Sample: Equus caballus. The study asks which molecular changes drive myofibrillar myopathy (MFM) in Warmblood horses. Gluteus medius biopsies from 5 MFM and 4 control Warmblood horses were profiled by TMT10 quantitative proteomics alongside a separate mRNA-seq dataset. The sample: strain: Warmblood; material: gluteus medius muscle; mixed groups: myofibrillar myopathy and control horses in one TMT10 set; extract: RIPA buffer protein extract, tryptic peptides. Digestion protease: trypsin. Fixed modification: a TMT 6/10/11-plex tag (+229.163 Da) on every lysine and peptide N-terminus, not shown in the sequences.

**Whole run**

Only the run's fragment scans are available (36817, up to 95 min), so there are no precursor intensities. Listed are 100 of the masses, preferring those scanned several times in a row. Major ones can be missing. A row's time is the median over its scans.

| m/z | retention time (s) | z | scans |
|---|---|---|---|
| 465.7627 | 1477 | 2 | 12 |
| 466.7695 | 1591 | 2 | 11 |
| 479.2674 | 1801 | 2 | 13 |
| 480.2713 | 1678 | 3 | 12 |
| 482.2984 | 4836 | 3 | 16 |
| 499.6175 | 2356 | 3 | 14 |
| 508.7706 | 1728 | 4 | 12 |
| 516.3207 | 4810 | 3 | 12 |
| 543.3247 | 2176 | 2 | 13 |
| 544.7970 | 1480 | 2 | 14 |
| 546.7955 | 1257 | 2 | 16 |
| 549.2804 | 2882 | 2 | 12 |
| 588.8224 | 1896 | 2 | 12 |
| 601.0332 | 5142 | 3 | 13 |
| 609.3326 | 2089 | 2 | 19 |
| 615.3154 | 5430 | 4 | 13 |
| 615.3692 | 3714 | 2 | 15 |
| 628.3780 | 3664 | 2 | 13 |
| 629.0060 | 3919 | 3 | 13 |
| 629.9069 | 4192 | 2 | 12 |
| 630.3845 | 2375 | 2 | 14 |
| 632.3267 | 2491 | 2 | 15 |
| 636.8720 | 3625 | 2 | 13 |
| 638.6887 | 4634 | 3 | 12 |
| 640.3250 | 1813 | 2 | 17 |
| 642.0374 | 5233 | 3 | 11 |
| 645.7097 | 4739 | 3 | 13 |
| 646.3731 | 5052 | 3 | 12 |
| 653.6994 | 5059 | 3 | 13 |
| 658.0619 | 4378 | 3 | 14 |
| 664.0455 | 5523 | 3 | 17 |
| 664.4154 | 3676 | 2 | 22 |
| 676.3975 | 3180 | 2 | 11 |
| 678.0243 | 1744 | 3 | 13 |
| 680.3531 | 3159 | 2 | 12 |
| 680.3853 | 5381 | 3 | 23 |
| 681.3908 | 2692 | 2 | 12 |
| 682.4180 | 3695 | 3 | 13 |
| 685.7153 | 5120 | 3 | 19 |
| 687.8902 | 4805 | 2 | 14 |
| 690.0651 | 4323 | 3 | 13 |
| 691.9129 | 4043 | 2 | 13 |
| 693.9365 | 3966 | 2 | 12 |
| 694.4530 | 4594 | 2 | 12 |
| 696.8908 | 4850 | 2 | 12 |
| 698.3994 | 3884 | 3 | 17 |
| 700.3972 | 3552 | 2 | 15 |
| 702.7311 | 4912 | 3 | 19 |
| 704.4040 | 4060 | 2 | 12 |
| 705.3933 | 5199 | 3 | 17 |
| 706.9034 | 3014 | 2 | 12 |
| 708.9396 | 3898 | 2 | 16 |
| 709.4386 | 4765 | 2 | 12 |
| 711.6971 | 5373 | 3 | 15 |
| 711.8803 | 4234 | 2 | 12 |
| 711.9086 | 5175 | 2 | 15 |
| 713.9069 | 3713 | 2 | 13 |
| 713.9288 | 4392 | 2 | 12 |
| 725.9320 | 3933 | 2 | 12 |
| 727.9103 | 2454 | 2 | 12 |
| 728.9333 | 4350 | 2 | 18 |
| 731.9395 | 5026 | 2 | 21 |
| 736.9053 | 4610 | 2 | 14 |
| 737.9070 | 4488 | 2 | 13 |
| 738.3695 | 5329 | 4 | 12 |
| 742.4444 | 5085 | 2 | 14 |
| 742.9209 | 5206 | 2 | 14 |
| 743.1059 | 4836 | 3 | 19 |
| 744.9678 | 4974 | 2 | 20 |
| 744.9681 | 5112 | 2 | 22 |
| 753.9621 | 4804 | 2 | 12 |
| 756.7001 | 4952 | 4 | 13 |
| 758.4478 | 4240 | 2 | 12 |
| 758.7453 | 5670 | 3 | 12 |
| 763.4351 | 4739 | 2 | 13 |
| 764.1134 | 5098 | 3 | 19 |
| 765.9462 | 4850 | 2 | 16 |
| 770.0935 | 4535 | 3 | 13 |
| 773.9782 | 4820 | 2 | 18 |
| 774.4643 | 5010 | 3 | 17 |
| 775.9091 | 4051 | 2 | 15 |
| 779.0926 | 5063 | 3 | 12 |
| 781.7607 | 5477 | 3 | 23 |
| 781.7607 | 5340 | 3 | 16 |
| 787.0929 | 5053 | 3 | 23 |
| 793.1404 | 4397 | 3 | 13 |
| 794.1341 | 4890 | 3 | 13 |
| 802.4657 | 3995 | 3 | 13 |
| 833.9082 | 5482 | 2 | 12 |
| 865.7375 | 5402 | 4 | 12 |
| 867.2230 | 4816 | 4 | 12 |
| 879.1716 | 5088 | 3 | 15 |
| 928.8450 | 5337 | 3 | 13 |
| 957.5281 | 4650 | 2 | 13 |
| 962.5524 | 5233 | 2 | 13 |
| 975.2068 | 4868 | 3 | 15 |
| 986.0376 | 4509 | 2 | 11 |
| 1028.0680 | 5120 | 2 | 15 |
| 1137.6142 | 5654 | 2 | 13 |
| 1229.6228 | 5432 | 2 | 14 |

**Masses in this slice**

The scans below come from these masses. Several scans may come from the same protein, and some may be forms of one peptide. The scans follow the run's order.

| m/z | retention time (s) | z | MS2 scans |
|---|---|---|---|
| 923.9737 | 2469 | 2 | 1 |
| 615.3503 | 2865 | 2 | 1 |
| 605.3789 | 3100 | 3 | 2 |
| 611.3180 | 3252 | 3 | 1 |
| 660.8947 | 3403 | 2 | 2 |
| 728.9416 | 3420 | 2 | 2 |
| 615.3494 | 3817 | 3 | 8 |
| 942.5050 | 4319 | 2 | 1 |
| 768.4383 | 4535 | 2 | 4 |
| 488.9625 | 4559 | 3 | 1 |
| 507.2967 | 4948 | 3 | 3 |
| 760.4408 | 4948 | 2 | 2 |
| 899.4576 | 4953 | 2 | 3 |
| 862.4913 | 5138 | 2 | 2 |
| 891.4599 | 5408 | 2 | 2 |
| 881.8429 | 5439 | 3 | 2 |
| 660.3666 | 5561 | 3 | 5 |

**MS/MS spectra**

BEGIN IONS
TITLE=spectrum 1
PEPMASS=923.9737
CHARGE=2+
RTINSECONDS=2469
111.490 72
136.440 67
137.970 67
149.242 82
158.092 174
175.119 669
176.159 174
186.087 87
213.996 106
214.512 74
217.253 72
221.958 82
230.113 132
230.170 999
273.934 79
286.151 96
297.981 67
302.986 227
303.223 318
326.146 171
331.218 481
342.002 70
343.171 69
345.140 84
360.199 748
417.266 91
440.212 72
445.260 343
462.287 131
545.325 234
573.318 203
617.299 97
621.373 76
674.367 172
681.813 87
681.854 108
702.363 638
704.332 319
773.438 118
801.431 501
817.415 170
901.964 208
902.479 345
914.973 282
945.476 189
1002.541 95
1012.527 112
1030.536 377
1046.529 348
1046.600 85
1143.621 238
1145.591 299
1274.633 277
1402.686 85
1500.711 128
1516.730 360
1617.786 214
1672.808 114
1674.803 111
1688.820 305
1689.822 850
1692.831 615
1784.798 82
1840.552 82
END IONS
Ions assigned:
230.170,intact tag
360.199,y3+
175.119,y1+
702.363,b4+
801.431,b5+
331.218,b1+
1030.536,b7+
1516.730,y13+
1046.529,y9+
902.479,b6+
445.260,b2+
704.332,y6+
303.223,a1+
1145.591,y10+
914.973,parent-H2O++
1274.633,y11+
1143.621,b8+
545.325,a3+
573.318,b3+
945.476,y8+
158.092,y1-NH3+
674.367,a4+
817.415,y7+
230.113,TQ internal
773.438,a5+
1012.527,b7-H2O+
617.299,y5+
286.151,y2-NH3+
1002.541,a7+
417.266,a2+
186.087,GQ internal
1402.686,y12+
345.140,SQE internal
343.171,y3-NH3+
Best candidate: TNQEVTQISQEGQR, 0.99

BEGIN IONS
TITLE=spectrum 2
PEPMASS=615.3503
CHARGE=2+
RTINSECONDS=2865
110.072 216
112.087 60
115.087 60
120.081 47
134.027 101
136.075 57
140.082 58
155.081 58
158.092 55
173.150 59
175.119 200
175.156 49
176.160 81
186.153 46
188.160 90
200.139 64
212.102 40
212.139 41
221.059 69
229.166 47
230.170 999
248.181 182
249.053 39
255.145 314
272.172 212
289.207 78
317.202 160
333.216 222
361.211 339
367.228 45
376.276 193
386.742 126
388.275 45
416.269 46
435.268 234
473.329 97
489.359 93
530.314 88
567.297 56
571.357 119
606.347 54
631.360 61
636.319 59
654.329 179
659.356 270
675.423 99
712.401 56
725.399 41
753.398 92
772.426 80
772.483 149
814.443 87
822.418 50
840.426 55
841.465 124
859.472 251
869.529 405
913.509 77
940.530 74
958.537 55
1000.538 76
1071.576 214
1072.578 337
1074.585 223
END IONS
Ions assigned:
230.170,intact tag
255.145,y2-NH3+
659.356,b4+
859.472,b6+
272.172,y2+
175.119,y1+
317.202,b1+
841.465,b6-H2O+
571.357,y5+
530.314,b3+
814.443,y7+
289.207,a1+
913.509,y8+
940.530,b7-H2O+
631.360,a4+
112.087,immonium R-NH3
158.092,y1-NH3+
958.537,b7+
606.347,parent-H2O++
416.269,b2+
388.275,a2+
Best candidate: SVNELSVPR, 0.99

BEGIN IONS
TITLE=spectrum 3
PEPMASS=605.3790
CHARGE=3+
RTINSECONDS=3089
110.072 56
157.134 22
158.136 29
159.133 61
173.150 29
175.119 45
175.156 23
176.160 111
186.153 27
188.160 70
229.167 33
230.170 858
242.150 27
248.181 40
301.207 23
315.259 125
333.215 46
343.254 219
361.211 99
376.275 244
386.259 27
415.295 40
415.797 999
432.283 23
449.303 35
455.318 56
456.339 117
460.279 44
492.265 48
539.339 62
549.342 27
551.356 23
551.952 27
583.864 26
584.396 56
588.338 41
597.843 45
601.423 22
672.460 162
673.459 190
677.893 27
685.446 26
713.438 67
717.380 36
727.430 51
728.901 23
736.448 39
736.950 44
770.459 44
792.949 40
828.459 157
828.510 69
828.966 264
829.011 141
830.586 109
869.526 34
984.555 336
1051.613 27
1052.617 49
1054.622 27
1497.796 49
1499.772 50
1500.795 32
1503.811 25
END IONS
Ions assigned:
415.797,y3++
230.170,intact tag
984.555,b7+
376.275,y1+
343.254,b1+
315.259,a1+
456.339,b2+
830.586,y3+
713.438,b4+
455.318,PK internal
584.396,b3+
736.950,y9++ iso1
770.459,b5+
736.448,y9++
869.526,b6+
242.150,LQ internal
685.446,a4+
551.356,y6++
Best candidate: ILQEGVDPKK, 0.99

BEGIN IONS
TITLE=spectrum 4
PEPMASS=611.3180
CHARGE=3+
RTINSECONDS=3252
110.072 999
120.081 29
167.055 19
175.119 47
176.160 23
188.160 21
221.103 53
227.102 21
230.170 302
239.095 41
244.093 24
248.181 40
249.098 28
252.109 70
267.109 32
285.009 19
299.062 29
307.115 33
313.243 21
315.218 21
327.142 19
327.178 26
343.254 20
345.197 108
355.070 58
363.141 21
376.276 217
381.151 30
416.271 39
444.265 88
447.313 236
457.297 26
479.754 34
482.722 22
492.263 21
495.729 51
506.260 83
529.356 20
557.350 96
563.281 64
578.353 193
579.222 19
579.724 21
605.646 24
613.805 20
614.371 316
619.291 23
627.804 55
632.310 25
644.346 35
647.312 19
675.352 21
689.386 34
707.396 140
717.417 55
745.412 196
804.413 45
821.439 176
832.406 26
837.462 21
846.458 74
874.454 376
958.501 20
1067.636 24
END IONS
Ions assigned:
110.072,immonium H
874.454,b6+
614.371,b4+
230.170,intact tag
447.313,y2+
376.276,y1+
745.412,b5+
578.353,y3+
821.439,y5+
707.396,y4+
345.197,b1+
557.350,b3+
444.265,b2+
506.260,b7++
846.458,a6+
252.109,HN internal
563.281,b8++
717.417,a5+
627.804,b9++
804.413,y5-NH3+
416.271,a2+
479.754,y6++
689.386,y4-H2O+
267.109,EH internal
381.151,EHN internal
249.098,EH-H2O internal
244.093,NE internal
605.646,parent-NH3+++
619.291,b9-NH3++
363.141,EHN-H2O internal
529.356,a3+
958.501,y6+
Best candidate: DVLGMEHNEMAK, 0.99

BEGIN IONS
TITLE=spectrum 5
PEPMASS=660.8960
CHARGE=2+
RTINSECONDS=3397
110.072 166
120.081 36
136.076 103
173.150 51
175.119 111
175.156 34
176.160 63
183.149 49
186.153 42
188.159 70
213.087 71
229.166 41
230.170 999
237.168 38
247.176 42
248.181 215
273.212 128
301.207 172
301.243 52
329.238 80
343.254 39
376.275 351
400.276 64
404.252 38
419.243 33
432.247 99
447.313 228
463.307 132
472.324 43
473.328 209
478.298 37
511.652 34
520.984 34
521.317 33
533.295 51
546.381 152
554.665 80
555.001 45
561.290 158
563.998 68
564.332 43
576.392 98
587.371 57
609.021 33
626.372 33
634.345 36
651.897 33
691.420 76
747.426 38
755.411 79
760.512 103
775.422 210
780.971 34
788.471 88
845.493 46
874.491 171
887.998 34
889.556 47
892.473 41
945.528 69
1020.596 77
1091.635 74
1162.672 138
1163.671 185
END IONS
Ions assigned:
230.170,intact tag
376.275,y1+
447.313,y2+
775.422,b5+
301.207,b1+
874.491,b6+
561.290,b3+
546.381,y3+
273.212,a1+
760.512,y5+
432.247,b2+
1020.596,y7+
945.528,b7+
533.295,a3+
889.556,y6+
747.426,a5+
404.252,a2+
651.897,parent-H2O++
Best candidate: AMETLVAK, 0.99

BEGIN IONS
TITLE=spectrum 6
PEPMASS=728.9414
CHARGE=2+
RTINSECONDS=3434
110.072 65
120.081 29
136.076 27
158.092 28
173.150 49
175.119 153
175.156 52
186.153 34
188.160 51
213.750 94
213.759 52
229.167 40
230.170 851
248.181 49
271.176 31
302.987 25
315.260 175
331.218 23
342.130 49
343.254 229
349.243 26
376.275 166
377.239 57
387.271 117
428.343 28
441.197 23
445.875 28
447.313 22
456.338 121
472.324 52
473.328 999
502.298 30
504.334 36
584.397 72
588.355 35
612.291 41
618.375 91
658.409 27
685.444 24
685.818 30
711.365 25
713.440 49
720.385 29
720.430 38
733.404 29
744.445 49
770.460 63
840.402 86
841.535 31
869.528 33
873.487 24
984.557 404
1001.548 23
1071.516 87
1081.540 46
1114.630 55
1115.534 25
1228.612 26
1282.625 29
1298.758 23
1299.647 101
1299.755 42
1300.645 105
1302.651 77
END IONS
Relative to scan 3, the neutral mass is about 357.25 Da lighter. The peaks in common include that scan's b1+, b2+, b3+, b4+, b5+, b6+, b7+ and y1+. Shifted by that mass: scan 3's y3+ to 473.328 (y2+ here).
Ions assigned:
473.328,y2+
230.170,intact tag
984.557,b7+
343.254,b1+
315.260,a1+
376.275,y1+
456.338,b2+
584.397,b3+
770.460,b5+
1114.630,y8+
744.445,y5+
713.440,b4+
720.430,parent-NH3++
588.355,y3+
869.528,b6+
841.535,a6+
428.343,a2+
873.487,y6+
685.444,a4+
1001.548,y7+
Best candidate: ILQEGVDPK, 0.99

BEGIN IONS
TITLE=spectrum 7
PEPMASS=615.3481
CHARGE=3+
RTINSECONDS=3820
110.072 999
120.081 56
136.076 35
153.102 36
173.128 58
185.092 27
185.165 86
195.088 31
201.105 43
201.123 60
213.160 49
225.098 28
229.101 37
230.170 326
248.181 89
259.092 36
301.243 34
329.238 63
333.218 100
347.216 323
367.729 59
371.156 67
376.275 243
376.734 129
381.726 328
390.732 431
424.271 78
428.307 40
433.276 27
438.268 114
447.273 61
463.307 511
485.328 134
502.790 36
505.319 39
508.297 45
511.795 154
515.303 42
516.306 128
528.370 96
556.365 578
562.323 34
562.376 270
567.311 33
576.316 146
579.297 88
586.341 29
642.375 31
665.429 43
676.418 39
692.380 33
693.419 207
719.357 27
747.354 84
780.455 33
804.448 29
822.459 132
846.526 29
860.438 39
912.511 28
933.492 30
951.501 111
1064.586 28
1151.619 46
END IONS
Ions assigned:
110.072,immonium H
556.365,b4+
463.307,y2+
390.732,b6++
381.726,b6-H2O++
230.170,intact tag
347.216,b5++
562.376,y3+
376.275,y1+
693.419,b5+
511.795,b8++
576.316,b9++
485.328,b3+
822.459,y5+
438.268,b7-H2O++
951.501,y6+
528.370,a4+
329.238,b1+
447.273,b7++
201.123,SL internal
173.128,SL-CO internal
1151.619,b9+
665.429,a5+
428.307,b2+
502.790,b8-H2O++
259.092,EE internal
301.243,a1+
567.311,b9-H2O++
780.455,b6+
933.492,y6-H2O+
804.448,y5-H2O+
1064.586,y7+
225.098,HS internal
Best candidate: VVGAHSLEEMVSK, 0.99

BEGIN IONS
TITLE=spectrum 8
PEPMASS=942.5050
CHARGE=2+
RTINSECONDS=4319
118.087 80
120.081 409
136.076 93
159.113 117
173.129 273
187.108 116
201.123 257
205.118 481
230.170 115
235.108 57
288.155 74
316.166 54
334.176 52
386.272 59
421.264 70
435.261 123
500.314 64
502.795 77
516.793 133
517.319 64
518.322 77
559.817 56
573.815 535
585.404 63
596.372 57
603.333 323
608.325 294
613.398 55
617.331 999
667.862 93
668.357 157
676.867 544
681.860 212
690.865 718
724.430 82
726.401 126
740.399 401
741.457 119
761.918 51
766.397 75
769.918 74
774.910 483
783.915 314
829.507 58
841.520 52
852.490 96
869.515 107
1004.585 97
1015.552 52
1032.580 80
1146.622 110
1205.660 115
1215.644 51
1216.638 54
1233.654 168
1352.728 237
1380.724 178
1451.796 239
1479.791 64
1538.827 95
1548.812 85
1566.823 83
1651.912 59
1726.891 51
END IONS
Ions assigned:
617.331,b8++
690.865,b9++
573.815,b7++
774.910,b11-H2O++
205.118,y2+
120.081,immonium F
740.399,b10++
783.915,b11++
608.325,b8-H2O++
173.129,SL-CO internal
201.123,SL internal
1451.796,a10+
1352.728,a9+
681.860,b9-H2O++
1380.724,b9+
1233.654,b8+
741.457,b4+
187.108,y2-H2O+
230.170,intact tag
1205.660,a8+
1146.622,b7+
869.515,b5+
1004.585,a6+
852.490,b5-NH3+
1538.827,a11+
136.076,immonium Y
1548.812,b11-H2O+
1566.823,b11+
724.430,b4-NH3+
118.087,y1+
1032.580,b6+
288.155,SLS internal
1479.791,b10+
500.314,b2+
585.404,a3+
386.272,b1+
235.108,SF internal
596.372,b3-NH3+
613.398,b3+
316.166,SFV-H2O internal
1216.638,b8-NH3+
841.520,a5+
1015.552,b6-NH3+
334.176,SFV internal
1215.644,b8-H2O+
Best candidate: RNIQQYNSFVSLSV, 0.99

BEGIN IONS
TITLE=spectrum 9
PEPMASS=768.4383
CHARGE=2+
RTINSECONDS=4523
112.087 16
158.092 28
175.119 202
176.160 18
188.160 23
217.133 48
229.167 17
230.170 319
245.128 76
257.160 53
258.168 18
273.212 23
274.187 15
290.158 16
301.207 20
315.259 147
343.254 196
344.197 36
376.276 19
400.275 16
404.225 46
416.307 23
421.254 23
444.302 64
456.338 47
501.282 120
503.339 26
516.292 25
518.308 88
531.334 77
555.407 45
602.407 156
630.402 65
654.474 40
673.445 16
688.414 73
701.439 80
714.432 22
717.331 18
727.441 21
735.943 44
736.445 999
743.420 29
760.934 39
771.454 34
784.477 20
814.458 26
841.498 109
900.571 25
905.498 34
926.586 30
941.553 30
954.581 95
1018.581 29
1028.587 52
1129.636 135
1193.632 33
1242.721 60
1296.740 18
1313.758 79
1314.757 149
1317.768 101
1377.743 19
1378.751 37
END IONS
Ions assigned:
736.445,parent-CH4SO++
230.170,intact tag
175.119,y1+
343.254,b1+
602.407,a4+
315.259,a1+
1129.636,y11-CH4SO+
501.282,y4-NH3+
841.498,b7-CH4SO+
954.581,b8-CH4SO+
518.308,y4+
701.439,b5+
531.334,b3+
688.414,y6+
630.402,b4+
444.302,b2+
257.160,y2-NH3+
1028.587,y10-CH4SO+
404.225,y3-NH3+
344.197,PFV internal
771.454,y7-CH4SO+
905.498,b7+
1193.632,y11+
941.553,y9-CH4SO+
1018.581,b8+
158.092,y1-NH3+
503.339,a3+
416.307,a2+
421.254,y3+
784.477,b6-CH4SO+
258.168,y2-NH3+ iso1
673.445,a5+
112.087,immonium R-NH3
274.187,y2+
Best candidate: LTSVAM[+15.9949]GIPFVR, 0.99

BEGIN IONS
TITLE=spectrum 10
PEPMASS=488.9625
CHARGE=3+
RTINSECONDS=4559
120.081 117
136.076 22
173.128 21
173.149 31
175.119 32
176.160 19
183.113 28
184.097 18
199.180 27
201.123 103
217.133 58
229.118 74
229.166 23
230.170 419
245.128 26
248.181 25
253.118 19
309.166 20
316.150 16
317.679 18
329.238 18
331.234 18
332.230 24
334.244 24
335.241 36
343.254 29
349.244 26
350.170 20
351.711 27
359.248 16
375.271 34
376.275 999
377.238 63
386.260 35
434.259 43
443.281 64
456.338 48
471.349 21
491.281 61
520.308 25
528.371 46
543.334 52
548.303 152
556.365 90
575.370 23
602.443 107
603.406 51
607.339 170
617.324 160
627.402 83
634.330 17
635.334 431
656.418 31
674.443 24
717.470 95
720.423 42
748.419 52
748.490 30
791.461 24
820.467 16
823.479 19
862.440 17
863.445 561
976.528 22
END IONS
Ions assigned:
376.275,y1+
863.445,b7+
635.334,b5+
230.170,intact tag
607.339,a5+
617.324,b5-H2O+
548.303,b4+
120.081,immonium F
602.443,y3+
201.123,SL internal
717.470,y4+
229.118,LD internal
377.238,b1+
491.281,b3+
748.419,b6+
434.259,b2+
720.423,a6+
183.113,SL-H2O internal
349.244,a1+
520.308,a4+
976.528,b8+
471.349,y2-H2O+
173.128,SL-CO internal
316.150,SLD internal
Best candidate: FGGGSLDLLK, 0.99

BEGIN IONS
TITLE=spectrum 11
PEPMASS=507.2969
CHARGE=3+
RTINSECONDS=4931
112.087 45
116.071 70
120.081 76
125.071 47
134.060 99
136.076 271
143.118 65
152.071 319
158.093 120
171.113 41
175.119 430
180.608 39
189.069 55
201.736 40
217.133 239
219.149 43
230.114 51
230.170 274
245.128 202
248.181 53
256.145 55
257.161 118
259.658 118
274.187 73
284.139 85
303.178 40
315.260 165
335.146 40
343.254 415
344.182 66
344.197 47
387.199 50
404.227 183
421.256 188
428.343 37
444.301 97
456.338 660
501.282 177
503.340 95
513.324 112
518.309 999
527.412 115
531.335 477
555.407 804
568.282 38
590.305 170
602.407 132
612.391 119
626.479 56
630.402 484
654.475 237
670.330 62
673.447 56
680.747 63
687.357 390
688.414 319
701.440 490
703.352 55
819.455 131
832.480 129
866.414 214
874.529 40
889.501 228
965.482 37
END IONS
Against scan 9, this peptide measures about 15.99 Da lighter. The peaks in common include scan 9's b3+, b4+, b5+, y1+, y2+, y3+, y4+ and y6+. Shifted by that mass: scan 9's b7+ to 889.501.
Ions assigned:
518.309,y4+
701.440,b5+
630.402,b4+
531.335,b3+
175.119,y1+
343.254,b1+
688.414,y6+
230.170,intact tag
217.133,PF-CO internal
889.501,b7+
245.128,PF internal
421.256,y3+
404.227,y3-NH3+
315.260,a1+
602.407,a4+
819.455,y7+
832.480,b6+
158.093,y1-NH3+
612.391,b4-H2O+
257.161,y2-NH3+
259.658,y4++
513.324,b3-H2O+
444.301,b2+
503.340,a3+
120.081,immonium F
274.187,y2+
143.118,VA-CO internal
673.447,a5+
189.069,MG internal
344.197,PFV internal
112.087,immonium R-NH3
171.113,VA internal
Best candidate: LTSVAMGIPFVR, 0.99

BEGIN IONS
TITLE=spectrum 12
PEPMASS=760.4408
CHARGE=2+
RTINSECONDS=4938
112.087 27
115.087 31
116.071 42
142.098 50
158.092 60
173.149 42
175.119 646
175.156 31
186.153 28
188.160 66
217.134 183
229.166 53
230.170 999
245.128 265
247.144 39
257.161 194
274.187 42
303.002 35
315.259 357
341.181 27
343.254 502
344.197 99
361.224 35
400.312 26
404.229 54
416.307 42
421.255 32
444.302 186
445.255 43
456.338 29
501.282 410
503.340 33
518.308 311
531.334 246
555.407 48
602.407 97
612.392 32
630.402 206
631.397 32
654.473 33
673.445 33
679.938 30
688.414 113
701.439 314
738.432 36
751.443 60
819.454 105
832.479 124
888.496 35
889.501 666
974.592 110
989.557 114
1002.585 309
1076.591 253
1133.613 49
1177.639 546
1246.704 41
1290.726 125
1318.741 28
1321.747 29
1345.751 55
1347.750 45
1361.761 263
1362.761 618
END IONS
The same neutral mass as scan 11, at another charge and at about the same time. Shared peaks include scan 11's b6+, b7+, y1+, y2+, y3+, y4+, y6+ and y7+.
Ions assigned:
230.170,intact tag
889.501,b7+
175.119,y1+
1177.639,y11+
343.254,b1+
501.282,y4-NH3+
315.259,a1+
701.439,b5+
518.308,y4+
1002.585,b8+
245.128,PF internal
1076.591,y10+
531.334,b3+
630.402,b4+
257.161,y2-NH3+
444.302,b2+
217.134,PF-CO internal
832.479,b6+
989.557,y9+
688.414,y6+
974.592,a8+
819.454,y7+
344.197,PFV internal
602.407,a4+
751.443,parent-H2O++
158.092,y1-NH3+
404.229,y3-NH3+
416.307,a2+
274.187,y2+
1246.704,b10+
247.144,FV internal
503.340,a3+
673.445,a5+
631.397,y5+
421.255,y3+
612.392,b4-H2O+
112.087,immonium R-NH3
Best candidate: LTSVAMGIPFVR, 0.99

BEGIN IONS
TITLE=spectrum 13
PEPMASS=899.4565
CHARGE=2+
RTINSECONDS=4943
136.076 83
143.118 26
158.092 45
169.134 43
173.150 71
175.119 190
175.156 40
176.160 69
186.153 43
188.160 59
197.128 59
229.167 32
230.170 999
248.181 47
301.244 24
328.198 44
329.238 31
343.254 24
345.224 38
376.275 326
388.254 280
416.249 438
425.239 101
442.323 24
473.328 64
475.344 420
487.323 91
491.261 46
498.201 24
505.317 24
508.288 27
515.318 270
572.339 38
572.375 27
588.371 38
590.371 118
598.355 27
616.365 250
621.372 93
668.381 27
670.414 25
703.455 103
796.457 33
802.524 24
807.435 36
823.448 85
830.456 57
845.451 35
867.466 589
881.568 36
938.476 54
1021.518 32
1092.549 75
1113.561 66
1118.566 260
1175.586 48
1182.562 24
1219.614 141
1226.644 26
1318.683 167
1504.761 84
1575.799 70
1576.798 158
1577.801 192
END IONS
Ions assigned:
230.170,intact tag
867.466,parent-CH4SO++
416.249,b1+
388.254,a1+
515.318,b2+
1118.566,y10-CH4SO+
616.365,b3+
175.119,y1+
1318.683,y12-CH4SO+
1219.614,y11-CH4SO+
621.372,y5+
487.323,a2+
136.076,immonium Y
1113.561,b8-CH4SO+
938.476,y8+
491.261,y4-NH3+
158.092,y1-NH3+
328.198,y3-NH3+
588.371,a3+
345.224,y3+
807.435,y7+
796.457,b5-CH4SO+
1021.518,y9-CH4SO+
598.355,b3-H2O+
508.288,y4+
1226.644,b9-CH4SO+
1182.562,y10+
Best candidate: WVTPM[+15.9949]MGELYGLR, 0.95; or WVTPMM[+15.9949]GELYGLR, 0.05
The site of the modification is ambiguous.

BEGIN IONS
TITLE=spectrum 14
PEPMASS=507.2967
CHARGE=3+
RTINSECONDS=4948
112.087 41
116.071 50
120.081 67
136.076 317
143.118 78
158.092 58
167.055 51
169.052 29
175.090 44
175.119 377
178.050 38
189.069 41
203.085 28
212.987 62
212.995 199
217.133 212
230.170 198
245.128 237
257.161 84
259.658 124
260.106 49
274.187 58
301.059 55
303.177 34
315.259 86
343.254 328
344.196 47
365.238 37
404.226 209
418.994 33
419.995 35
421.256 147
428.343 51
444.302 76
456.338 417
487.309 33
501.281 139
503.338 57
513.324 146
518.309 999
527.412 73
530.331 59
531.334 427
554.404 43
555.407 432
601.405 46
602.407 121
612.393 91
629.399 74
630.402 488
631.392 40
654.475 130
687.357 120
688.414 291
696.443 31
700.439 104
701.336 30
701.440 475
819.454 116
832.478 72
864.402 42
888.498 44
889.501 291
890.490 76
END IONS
Same precursor as scan 11 and at about the same time. The peaks in common include scan 11's b7+, y1+, y2+, y3+, y4+, y4++, y6+ and y7+.
Ions assigned:
518.309,y4+
630.402,b4+
701.440,b5+
531.334,b3+
175.119,y1+
343.254,b1+
889.501,b7+
688.414,y6+
245.128,PF internal
217.133,PF-CO internal
404.226,y3-NH3+
230.170,intact tag
421.256,y3+
513.324,b3-H2O+
259.658,y4++
602.407,a4+
819.454,y7+
612.393,b4-H2O+
315.259,a1+
257.161,y2-NH3+
444.302,b2+
890.490,y8+
832.478,b6+
120.081,immonium F
274.187,y2+
158.092,y1-NH3+
503.338,a3+
260.106,AMG internal
344.196,PFV internal
175.090,AM-CO internal
112.087,immonium R-NH3
189.069,MG internal
631.392,y5+
203.085,AM internal
Best candidate: LTSVAMGIPFVR, 0.99

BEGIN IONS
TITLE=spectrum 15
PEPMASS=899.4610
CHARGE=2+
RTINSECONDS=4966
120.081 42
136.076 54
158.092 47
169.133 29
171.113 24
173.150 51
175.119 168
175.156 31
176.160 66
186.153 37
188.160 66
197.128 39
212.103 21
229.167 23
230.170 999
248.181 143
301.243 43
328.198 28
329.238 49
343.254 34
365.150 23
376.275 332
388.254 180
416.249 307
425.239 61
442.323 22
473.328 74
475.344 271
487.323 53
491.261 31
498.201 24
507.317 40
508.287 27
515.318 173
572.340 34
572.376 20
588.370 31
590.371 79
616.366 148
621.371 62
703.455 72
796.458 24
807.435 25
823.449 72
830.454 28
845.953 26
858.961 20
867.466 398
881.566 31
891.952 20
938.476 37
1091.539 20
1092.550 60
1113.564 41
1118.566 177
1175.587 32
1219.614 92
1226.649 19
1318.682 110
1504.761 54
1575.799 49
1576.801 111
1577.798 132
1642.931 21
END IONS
Same precursor as scan 13 and at about the same time. Recurring here: that scan's b1+, b2+, b3+, y1+, y4+, y5+, y7+ and y8+.
Ions assigned:
230.170,intact tag
867.466,parent-CH4SO++
416.249,b1+
388.254,a1+
1118.566,y10-CH4SO+
515.318,b2+
175.119,y1+
616.366,b3+
1318.682,y12-CH4SO+
1219.614,y11-CH4SO+
621.371,y5+
136.076,immonium Y
487.323,a2+
158.092,y1-NH3+
1113.564,b8-CH4SO+
938.476,y8+
588.370,a3+
491.261,y4-NH3+
328.198,y3-NH3+
508.287,y4+
807.435,y7+
796.458,b5-CH4SO+
1226.649,b9-CH4SO+
Best candidate: WVTPM[+15.9949]MGELYGLR, 0.95

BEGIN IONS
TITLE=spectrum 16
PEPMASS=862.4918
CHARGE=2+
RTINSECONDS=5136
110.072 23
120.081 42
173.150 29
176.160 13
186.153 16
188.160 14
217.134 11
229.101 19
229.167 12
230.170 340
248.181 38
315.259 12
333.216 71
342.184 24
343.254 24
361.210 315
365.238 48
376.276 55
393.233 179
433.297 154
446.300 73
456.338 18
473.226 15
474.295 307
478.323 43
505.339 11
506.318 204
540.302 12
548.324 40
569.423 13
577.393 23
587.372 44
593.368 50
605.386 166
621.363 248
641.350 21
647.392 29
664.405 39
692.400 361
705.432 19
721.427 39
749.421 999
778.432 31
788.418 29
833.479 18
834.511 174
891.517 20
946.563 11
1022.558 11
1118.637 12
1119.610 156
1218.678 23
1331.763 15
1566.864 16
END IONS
Ions assigned:
230.170,intact tag
506.318,b2+
393.233,b1+
605.386,b3+
1119.610,y8+
433.297,y2+
376.276,y1+
365.238,a1+
587.372,b3-H2O+
478.323,a2+
548.324,y3+
778.432,y5+
647.392,y4+
342.184,PML internal
577.393,a3+
1218.678,y9+
891.517,y6+
833.479,b5+
1331.763,y10+
473.226,PMLM internal
946.563,b6+
1022.558,y7+
Best candidate: YIVPMLMVDGK, 0.99

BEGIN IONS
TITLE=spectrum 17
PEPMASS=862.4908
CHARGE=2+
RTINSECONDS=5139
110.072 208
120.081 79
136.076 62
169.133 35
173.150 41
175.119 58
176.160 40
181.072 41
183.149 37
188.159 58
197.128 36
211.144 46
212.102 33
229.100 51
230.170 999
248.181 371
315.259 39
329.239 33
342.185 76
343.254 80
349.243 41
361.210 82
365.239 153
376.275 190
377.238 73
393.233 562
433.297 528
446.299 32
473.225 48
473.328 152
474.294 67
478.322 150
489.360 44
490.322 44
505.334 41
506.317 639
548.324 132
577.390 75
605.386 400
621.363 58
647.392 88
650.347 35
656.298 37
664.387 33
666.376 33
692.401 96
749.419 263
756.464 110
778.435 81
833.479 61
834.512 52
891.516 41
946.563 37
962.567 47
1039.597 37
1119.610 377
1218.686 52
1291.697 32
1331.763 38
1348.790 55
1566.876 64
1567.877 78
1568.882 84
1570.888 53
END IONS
Same precursor as scan 16 and at about the same time. Shared peaks include scan 16's y2+, y3+, y4+, y5+, y6+, y8+, y9+ and y10+.
Ions assigned:
230.170,intact tag
506.317,b2+
393.233,b1+
433.297,y2+
605.386,b3+
1119.610,y8+
376.275,y1+
365.239,a1+
478.322,a2+
548.324,y3+
647.392,y4+
778.435,y5+
342.185,PML internal
577.390,a3+
136.076,immonium Y
833.479,b5+
1218.686,y9+
229.100,PM internal
473.225,PMLM internal
891.516,y6+
1331.763,y10+
946.563,b6+
197.128,VP internal
169.133,VP-CO internal
1291.697,b9+
Best candidate: YIVPMLMVDGK, 0.99

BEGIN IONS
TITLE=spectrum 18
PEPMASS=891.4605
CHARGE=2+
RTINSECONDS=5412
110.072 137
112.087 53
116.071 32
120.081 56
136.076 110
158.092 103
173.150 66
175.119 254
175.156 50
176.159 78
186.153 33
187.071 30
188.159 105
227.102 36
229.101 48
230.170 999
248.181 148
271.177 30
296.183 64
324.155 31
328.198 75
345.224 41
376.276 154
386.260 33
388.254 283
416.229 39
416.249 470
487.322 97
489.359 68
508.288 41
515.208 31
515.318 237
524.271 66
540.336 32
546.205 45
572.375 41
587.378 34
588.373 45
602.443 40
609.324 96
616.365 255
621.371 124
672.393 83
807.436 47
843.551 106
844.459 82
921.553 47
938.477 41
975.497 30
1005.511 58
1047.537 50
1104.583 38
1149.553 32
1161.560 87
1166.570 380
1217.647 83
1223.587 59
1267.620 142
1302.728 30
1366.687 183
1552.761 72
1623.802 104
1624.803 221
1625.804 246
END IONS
Relative to scan 13, the neutral mass is about 15.99 Da lighter. Recurring here: that scan's b2+, b3+, y1+, y3+, y4+, y5+, y7+ and y8+. Moved by the same mass: that scan's y10+ to 1166.570.
Ions assigned:
230.170,intact tag
416.249,b1+
1166.570,y10+
388.254,a1+
616.365,b3+
175.119,y1+
515.318,b2+
1366.687,y12+
1267.620,y11+
621.371,y5+
136.076,immonium Y
158.092,y1-NH3+
487.322,a2+
1161.560,b8+
844.459,b5+
328.198,y3-NH3+
112.087,immonium R-NH3
229.101,PM internal
807.436,y7+
546.205,PMMGE internal
588.373,a3+
508.288,y4+
345.224,y3+
938.477,y8+
1149.553,y10-NH3+
975.497,b6+
271.177,y2-NH3+
187.071,GE internal
Best candidate: WVTPMMGELYGLR, 0.99

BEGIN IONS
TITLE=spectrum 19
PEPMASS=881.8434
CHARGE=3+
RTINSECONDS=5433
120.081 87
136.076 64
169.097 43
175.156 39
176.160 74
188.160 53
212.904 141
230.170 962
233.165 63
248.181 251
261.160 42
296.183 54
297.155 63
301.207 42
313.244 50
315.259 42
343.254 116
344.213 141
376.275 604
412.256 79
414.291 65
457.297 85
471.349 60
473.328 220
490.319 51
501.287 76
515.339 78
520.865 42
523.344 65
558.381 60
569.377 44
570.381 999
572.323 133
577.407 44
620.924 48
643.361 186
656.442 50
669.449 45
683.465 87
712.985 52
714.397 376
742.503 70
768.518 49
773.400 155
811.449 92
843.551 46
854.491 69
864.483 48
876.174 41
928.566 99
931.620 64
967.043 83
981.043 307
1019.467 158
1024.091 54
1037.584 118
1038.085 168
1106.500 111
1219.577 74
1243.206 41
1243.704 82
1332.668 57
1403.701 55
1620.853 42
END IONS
Ions assigned:
570.381,y3+
230.170,intact tag
376.275,y1+
981.043,b14++
473.328,y2+
1038.085,b15++ iso1
1019.467,b7+
773.400,b5+
344.213,b1+
1037.584,b15++
1106.500,b8+
683.465,y4+
457.297,b2+
1219.577,b9+
471.349,LK internal
558.381,SLK internal
1332.668,b10+
1403.701,b11+
712.985,y9++
656.442,y8++
620.924,y7++
577.407,y6++
520.865,y5++
876.174,parent-NH3+++
Best candidate: NLNSDMDSILASLKIPPK, 0.99

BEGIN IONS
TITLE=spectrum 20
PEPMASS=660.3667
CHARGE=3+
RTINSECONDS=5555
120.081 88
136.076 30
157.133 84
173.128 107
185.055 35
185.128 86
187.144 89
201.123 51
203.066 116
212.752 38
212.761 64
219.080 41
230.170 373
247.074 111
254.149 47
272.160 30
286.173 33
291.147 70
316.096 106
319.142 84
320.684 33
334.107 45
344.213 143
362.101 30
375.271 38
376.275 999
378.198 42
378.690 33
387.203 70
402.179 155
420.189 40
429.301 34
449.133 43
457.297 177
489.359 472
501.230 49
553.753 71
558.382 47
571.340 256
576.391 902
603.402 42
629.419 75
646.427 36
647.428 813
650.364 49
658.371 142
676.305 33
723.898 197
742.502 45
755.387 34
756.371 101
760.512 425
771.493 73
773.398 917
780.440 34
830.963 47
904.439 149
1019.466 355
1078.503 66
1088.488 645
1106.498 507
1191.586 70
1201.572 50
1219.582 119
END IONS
Relative to scan 19, the neutral mass is about 664.43 Da lighter. Recurring here: that scan's b1+, b2+, b5+, b7+, b8+, b9+ and y1+.
Ions assigned:
376.275,y1+
773.398,b5+
576.391,y3+
647.428,y4+
1088.488,b8-H2O+
1106.498,b8+
489.359,y2+
760.512,y5+
230.170,intact tag
1019.466,b7+
571.340,b3+
457.297,b2+
904.439,b6+
344.213,b1+
658.371,b4+
1219.582,b9+
203.066,SD internal
247.074,DM internal
173.128,SI-CO internal
316.096,SDM-H2O internal
756.371,b5-NH3+
185.128,LA internal
157.133,LA-CO internal
629.419,y4-H2O+
1191.586,a9+
1078.503,a8+
201.123,SI internal
1201.572,b9-H2O+
558.382,y3-H2O+
254.149,LAS-H2O internal
334.107,SDM internal
742.502,y5-H2O+
449.133,SDMD internal
219.080,DM-CO internal
185.055,SD-H2O internal
429.301,a2+
755.387,b5-H2O+
272.160,LAS internal
362.101,DMD internal
Best candidate: NLNSDMDSILASLK, 0.99

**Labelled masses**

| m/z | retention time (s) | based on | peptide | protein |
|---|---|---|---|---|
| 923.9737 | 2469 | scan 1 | TNQEVTQISQEGQR | HADHA |
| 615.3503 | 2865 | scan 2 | SVNELSVPR | SLC25A20 |
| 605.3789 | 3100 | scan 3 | ILQEGVDPKK | HADHA |
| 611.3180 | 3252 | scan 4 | DVLGMEHNEMAK | PGD |
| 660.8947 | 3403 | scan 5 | AMETLVAK | AKR1A1 |
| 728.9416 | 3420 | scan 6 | ILQEGVDPK | HADHA |
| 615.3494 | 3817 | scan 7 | VVGAHSLEEMVSK | PGD |
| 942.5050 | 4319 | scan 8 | RNIQQYNSFVSLSV | PRKAR1A |
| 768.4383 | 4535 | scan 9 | LTSVAM[+15.9949]GIPFVR | HADHA |
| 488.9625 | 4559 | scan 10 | FGGGSLDLLK | HADHA |
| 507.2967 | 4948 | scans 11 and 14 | LTSVAMGIPFVR | HADHA |
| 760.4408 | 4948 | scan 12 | LTSVAMGIPFVR | HADHA |
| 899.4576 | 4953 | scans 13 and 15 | WVTPM[+15.9949]MGELYGLR | YJEFN3 |
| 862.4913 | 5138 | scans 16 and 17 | YIVPMLMVDGK | AKR1A1 |
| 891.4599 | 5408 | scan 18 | WVTPMMGELYGLR | YJEFN3 |
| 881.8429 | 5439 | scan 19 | NLNSDMDSILASLKIPPK | HADHA |
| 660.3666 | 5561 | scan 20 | NLNSDMDSILASLK | HADHA |

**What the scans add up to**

- Scans 1, 3, 6, 9, 10, 11, 12, 14, 19 and 20: 7 peptides of Trifunctional enzyme subunit alpha, mitochondrial (HADHA, A0A9L0R7T0). These scans cover residues 97-110, 253-264, 546-555, 596-605 and 632-649 of its 748 residues.
- Scans 4 and 7: 2 peptides of 6-phosphogluconate dehydrogenase, decarboxylating (PGD, A0A9L0TPP8). These scans cover residues 109-121 and 264-275 of its 540 residues.
- Scans 5, 16 and 17: 2 peptides of Aldo-keto reductase family 1 member A1 (AKR1A1, K9K2L1). These scans cover residues 145-152 and 297-307 of its 324 residues.